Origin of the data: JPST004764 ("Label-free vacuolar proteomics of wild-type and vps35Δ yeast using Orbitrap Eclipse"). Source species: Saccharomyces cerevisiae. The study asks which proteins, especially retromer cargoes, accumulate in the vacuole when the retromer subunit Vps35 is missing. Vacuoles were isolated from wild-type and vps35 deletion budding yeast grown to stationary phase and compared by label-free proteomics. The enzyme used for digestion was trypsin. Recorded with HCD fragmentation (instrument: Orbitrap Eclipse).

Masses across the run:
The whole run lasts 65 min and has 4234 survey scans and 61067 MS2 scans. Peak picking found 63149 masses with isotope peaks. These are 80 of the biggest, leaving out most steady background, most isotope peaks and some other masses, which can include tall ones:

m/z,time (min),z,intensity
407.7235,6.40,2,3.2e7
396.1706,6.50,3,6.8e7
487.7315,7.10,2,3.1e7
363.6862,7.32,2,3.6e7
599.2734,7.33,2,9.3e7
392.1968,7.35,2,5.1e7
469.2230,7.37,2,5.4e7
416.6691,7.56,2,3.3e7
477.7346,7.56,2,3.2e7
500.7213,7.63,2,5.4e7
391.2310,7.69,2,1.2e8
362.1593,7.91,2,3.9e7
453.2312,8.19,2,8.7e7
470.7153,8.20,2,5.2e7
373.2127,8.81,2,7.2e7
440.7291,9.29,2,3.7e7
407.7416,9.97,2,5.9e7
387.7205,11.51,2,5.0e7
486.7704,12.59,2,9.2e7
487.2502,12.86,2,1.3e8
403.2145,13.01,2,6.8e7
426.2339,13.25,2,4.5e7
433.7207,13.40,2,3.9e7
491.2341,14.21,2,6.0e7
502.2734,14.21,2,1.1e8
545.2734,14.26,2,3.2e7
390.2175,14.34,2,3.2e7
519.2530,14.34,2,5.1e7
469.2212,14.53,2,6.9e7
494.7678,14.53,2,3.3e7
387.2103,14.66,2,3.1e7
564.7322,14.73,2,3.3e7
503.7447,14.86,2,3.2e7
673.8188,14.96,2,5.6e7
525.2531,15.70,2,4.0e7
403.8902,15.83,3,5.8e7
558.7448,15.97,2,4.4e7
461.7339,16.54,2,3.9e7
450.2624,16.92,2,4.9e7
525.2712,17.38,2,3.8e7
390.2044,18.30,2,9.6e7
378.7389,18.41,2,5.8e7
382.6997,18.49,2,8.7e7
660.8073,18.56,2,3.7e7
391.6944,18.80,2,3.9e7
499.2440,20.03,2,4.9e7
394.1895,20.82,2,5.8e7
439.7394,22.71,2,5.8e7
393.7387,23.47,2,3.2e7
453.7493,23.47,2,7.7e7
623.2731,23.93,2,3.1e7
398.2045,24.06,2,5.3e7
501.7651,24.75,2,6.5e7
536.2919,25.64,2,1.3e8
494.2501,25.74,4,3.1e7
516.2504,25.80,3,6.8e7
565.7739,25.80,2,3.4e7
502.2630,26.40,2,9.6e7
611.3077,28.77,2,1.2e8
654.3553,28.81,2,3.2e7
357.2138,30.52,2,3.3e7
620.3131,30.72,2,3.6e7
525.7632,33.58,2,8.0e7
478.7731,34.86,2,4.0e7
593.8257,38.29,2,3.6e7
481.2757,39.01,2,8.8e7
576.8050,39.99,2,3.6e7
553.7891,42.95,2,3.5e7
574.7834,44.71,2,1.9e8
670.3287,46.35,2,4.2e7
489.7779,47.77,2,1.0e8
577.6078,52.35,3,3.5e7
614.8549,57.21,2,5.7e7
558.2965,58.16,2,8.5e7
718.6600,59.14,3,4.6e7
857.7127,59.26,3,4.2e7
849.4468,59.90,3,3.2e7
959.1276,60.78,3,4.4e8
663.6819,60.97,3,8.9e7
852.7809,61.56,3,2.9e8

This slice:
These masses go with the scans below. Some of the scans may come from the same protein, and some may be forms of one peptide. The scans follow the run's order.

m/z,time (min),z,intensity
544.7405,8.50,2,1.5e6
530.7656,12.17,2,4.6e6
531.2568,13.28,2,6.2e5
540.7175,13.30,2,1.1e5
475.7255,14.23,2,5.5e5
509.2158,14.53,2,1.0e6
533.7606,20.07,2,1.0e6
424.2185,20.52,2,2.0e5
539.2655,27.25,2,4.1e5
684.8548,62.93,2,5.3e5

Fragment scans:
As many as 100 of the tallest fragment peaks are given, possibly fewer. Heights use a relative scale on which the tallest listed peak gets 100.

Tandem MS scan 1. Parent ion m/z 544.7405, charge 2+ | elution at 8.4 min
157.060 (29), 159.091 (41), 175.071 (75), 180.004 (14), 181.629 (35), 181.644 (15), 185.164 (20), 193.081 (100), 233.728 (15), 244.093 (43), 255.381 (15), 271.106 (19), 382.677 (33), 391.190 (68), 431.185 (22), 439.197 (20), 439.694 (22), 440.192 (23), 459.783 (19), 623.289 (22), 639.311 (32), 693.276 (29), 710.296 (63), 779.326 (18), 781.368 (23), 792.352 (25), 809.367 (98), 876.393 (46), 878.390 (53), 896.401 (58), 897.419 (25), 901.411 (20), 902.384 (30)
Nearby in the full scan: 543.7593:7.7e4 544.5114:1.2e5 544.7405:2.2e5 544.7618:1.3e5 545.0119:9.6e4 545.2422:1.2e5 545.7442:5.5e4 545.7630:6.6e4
Assignments: none
Candidate sequences: no peptide assigned

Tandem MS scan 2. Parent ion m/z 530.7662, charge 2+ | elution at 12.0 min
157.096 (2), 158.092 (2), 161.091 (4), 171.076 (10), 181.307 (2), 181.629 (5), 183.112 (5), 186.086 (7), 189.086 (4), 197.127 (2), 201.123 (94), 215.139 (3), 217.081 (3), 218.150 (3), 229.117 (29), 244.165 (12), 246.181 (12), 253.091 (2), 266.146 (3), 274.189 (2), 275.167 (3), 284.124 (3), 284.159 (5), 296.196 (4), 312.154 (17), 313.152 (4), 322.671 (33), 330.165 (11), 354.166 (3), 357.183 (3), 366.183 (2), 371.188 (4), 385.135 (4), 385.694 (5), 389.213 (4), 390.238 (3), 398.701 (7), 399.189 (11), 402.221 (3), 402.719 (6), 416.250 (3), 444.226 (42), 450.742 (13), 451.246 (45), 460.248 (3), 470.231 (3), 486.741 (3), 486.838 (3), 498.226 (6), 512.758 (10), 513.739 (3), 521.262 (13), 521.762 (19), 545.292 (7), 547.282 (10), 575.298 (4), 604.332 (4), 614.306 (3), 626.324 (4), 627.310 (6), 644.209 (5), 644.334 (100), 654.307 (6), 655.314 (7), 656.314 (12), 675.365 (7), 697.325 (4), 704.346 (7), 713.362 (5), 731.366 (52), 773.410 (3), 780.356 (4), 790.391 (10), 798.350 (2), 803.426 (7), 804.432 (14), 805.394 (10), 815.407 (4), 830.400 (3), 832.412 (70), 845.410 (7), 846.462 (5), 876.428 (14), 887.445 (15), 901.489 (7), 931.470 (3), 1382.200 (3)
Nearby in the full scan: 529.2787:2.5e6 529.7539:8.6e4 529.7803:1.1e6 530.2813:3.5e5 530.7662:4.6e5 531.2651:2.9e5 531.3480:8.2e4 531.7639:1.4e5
Assignments:
218.150  y2 +AK
389.213  y4 +NG
460.248  y5 +A
547.282  y6 +S
644.334  y7 +P
322.671  y7++
731.366  y8 +S
366.183  y8++
832.412  y9 +T
229.117  b2 +DL
330.165  b3 +T
626.324  y7-H2O
627.310  y7-NH3
713.362  y8-H2O
357.183  y8-H2O++
312.154  b3-H2O
399.189  b4-H2O
654.307  b7-H2O
201.123  a2
521.762  precursor-H2O++
158.092  internal AN-CO
161.091  internal TS-CO
171.076  internal TS-H2O
186.086  internal AN
189.086  internal TS
197.127  internal LT-H2O
215.139  internal LT
498.226  internal PSANGA
Candidate sequences:
  DLTSPSANGAK, 99%
Source protein: Glucose-signaling factor 2 (GSF2, Q04697)

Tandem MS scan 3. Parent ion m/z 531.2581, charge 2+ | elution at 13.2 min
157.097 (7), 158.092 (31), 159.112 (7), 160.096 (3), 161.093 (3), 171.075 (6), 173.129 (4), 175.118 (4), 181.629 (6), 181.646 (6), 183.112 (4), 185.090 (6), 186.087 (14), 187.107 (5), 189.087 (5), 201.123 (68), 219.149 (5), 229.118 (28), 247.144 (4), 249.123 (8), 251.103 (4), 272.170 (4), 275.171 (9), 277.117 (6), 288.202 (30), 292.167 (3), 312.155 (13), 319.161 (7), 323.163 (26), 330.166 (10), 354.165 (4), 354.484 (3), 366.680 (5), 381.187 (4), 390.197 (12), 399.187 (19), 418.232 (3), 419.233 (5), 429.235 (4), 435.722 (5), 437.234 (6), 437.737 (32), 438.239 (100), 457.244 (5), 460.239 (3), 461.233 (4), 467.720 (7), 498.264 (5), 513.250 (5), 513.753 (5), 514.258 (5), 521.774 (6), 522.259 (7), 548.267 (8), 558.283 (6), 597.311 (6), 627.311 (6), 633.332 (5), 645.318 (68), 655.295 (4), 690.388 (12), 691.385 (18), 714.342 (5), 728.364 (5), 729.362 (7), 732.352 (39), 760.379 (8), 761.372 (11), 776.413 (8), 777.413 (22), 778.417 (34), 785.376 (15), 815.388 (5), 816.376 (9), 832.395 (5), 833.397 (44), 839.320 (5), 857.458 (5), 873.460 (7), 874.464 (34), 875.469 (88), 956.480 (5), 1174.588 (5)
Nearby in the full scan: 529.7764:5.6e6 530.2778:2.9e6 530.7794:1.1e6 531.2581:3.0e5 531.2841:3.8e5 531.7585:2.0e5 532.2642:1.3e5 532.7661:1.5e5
Relative to scan 2, this peptide measures about 0.98 Da heavier. Recurring here: scan 2's b2 and b3. Moved by the same mass, divided by the ion's charge: that scan's y4 to 390.197, y5 to 461.233, y6 to 548.267, y7 to 645.318, y7++ to 323.163.
Assignments:
275.171  y3 +GAK
390.197  y4 +N(deam)
461.233  y5 +A
548.267  y6 +S
645.318  y7 +P
323.163  y7++
732.352  y8 +S
366.680  y8++
833.397  y9 +T
229.118  b2 +DL
330.166  b3 +T
627.311  y7-H2O
714.342  y8-H2O
815.388  y9-H2O
816.376  y9-NH3
312.155  b3-H2O
399.187  b4-H2O
201.123  a2
Candidate sequences:
  DLTSPSAN(deam)GAK, 99%
Source protein: Glucose-signaling factor 2 (GSF2, Q04697)

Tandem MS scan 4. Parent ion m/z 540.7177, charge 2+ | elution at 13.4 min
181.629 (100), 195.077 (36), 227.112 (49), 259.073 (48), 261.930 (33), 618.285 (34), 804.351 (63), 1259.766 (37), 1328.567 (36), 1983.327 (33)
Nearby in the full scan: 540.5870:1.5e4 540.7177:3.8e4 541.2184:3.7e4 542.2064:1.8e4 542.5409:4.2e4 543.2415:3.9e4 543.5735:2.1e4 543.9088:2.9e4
Assignments:
227.112  y2 +HA
618.285  y5 +EVY
804.351  y7 +GE
259.073  b2-H2O
Candidate sequences:
  EM(ox)GEEVYHA, 90%
Source protein: Magnesium-activated aldehyde dehydrogenase, cytosolic (ALD6, P54115)

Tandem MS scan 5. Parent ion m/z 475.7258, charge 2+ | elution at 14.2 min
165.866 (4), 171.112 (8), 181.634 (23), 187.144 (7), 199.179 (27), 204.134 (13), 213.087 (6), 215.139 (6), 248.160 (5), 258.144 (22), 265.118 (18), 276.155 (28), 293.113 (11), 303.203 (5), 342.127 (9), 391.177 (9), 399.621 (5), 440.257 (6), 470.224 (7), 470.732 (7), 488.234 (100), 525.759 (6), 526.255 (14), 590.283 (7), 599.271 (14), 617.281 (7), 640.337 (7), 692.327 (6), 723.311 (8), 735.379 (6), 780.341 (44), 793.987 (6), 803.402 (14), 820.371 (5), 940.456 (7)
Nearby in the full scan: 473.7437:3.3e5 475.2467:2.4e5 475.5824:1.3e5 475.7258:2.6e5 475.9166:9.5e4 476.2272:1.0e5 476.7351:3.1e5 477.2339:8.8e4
Assignments:
276.155  y2 +EK
391.177  y3 +D
488.234  y4 +P
617.281  y5 +E
780.341  y6 +Y
171.112  b2 +GI
258.144  y2-H2O
470.224  y4-H2O
599.271  y5-H2O
213.087  internal PD
265.118  internal YE-CO
293.113  internal YE
342.127  internal EPD
Candidate sequences:
  GIYEPDEK, 99%
Source protein: Glucose-signaling factor 2 (GSF2, Q04697)

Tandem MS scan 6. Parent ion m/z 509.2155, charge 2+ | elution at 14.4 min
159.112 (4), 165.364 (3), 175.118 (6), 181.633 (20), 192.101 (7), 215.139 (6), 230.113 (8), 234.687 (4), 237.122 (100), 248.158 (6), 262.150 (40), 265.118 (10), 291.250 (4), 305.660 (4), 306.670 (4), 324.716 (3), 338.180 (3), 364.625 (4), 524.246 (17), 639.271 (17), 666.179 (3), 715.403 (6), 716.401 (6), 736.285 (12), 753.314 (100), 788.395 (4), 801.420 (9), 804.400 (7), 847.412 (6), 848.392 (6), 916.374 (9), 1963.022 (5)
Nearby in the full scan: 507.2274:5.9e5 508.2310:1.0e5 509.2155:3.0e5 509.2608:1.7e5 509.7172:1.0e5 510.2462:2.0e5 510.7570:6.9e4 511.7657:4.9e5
Assignments:
175.118  y1 +R
262.150  y2 +S
524.246  y4 +FD
639.271  y5 +D
753.314  y6 +N
916.374  y7 +Y
265.118  b2 +TY
736.285  y6-NH3
237.122  a2
Candidate sequences:
  TYNDFDSR, 99%
Source protein: Magnesium-activated aldehyde dehydrogenase, cytosolic (ALD6, P54115)

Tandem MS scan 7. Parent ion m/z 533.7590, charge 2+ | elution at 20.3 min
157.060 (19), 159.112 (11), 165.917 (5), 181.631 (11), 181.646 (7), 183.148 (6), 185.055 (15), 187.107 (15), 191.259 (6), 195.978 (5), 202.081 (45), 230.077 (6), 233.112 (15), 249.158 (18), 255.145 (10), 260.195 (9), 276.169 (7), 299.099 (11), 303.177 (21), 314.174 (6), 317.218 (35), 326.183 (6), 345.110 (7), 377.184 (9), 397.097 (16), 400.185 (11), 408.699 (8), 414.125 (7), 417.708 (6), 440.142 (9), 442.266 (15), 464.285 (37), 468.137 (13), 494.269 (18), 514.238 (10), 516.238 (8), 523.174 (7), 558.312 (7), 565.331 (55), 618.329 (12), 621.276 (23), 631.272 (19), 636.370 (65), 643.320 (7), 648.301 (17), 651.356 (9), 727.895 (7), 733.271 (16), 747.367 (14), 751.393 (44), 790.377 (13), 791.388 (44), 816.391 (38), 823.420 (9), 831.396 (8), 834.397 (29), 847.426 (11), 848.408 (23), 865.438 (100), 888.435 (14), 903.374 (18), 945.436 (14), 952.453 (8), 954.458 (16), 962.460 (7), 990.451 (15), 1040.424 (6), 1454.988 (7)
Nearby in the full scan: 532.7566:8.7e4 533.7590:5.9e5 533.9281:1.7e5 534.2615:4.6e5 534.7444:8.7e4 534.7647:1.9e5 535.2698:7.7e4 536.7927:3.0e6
Assignments:
260.195  y2 +IK
317.218  y3 +G
464.285  y4 +F
565.331  y5 +T
636.370  y6 +A
751.393  y7 +D
865.438  y8 +N
202.081  b2 +SN
847.426  y8-H2O
848.408  y8-NH3
962.460  y9-NH3
185.055  b2-NH3
299.099  b3-NH3
414.125  b4-NH3
733.271  b7-NH3
903.374  b9-NH3
230.077  internal ND
Candidate sequences:
  SNNDATFGIK, 99%
Source protein: Glucose-signaling factor 2 (GSF2, Q04697)

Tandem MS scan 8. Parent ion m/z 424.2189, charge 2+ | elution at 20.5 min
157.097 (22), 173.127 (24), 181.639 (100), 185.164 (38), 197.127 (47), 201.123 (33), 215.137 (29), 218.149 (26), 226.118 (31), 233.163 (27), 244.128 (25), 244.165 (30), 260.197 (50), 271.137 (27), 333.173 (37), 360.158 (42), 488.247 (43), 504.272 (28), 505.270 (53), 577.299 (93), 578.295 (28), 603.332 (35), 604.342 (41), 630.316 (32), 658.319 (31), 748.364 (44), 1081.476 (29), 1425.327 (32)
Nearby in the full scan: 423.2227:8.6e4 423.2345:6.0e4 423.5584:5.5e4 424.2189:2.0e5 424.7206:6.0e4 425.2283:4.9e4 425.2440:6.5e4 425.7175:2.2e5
Assignments:
218.149  y2 +KA
333.173  y3 +D
577.299  y5 +PF
748.364  y7 +GN
157.097  b2 +VG
271.137  b3 +N
201.123  y2-NH3
488.247  internal PFDK
Candidate sequences:
  VGNPFDKA, 99%
Source protein: Magnesium-activated aldehyde dehydrogenase, cytosolic (ALD6, P54115)

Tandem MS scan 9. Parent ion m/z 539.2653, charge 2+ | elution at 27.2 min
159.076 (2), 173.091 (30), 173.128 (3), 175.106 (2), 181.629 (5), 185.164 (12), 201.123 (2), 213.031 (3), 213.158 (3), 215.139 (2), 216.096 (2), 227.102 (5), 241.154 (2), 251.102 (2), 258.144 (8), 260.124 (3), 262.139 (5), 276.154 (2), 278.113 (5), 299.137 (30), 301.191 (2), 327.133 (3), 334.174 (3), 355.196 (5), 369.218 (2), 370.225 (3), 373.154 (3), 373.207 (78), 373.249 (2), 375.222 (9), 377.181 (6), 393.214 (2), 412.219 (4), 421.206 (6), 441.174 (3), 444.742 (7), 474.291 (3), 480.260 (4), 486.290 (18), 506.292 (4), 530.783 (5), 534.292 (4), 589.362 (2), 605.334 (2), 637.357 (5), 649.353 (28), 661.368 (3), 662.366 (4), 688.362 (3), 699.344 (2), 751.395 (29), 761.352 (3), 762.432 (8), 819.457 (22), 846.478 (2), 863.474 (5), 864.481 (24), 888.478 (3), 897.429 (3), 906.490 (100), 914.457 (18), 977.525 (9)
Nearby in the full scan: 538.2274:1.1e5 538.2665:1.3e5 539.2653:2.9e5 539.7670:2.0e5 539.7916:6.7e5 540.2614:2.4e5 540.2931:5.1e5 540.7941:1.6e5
Assignments:
262.139  y2 +DK
375.222  y3 +I
474.291  y4 +V
637.357  y5 +Y
751.395  y6 +N
914.457  y7 +Y
327.133  b2 +YY
441.174  b3 +N
897.429  y7-NH3
299.137  a2
Candidate sequences:
  YYNYVIDK, 99%
Source protein: Glucose-signaling factor 2 (GSF2, Q04697)

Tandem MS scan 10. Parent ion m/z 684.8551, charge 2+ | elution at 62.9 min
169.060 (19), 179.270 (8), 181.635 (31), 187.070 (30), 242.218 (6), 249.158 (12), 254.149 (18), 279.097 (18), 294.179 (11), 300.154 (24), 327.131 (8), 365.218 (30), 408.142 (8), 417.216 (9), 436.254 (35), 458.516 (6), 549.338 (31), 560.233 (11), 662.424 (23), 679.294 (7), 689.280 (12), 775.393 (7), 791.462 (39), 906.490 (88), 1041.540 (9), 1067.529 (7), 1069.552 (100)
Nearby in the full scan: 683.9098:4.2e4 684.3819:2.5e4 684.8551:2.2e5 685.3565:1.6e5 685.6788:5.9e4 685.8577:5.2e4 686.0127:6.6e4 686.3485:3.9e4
Assignments:
294.179  y2 +FK
365.218  y3 +A
436.254  y4 +A
549.338  y5 +L
662.424  y6 +L
791.462  y7 +E
906.490  y8 +D
1069.552  y9 +Y
187.070  b2 +EG
300.154  b3 +I
169.060  b2-H2O
560.233  b5-H2O
689.280  b6-H2O
279.097  internal YD
408.142  internal YDE
Candidate sequences:
  EGIYDELLAAFK, 99%
Source protein: Magnesium-activated aldehyde dehydrogenase, cytosolic (ALD6, P54115)

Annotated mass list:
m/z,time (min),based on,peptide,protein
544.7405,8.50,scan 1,no label,-
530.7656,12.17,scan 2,DLTSPSANGAK,GSF2
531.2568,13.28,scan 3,DLTSPSAN(deam)GAK,GSF2
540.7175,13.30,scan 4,EM(ox)GEEVYHA,ALD6
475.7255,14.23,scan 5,GIYEPDEK,GSF2
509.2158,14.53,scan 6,TYNDFDSR,ALD6
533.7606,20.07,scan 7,SNNDATFGIK,GSF2
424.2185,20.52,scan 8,VGNPFDKA,ALD6
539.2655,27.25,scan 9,YYNYVIDK,GSF2
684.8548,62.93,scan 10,EGIYDELLAAFK,ALD6

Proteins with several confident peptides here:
- Scans 2, 3, 5, 7 and 9: 4 peptides of Glucose-signaling factor 2 (GSF2, Q04697). These scans cover residues 218-228, 263-270, 360-367 and 386-395 of its 403 residues.
- Scans 4, 6, 8 and 10: 4 peptides of Magnesium-activated aldehyde dehydrogenase, cytosolic (ALD6, P54115). These scans cover residues 316-327, 336-343, 460-467 and 481-489 of its 500 residues.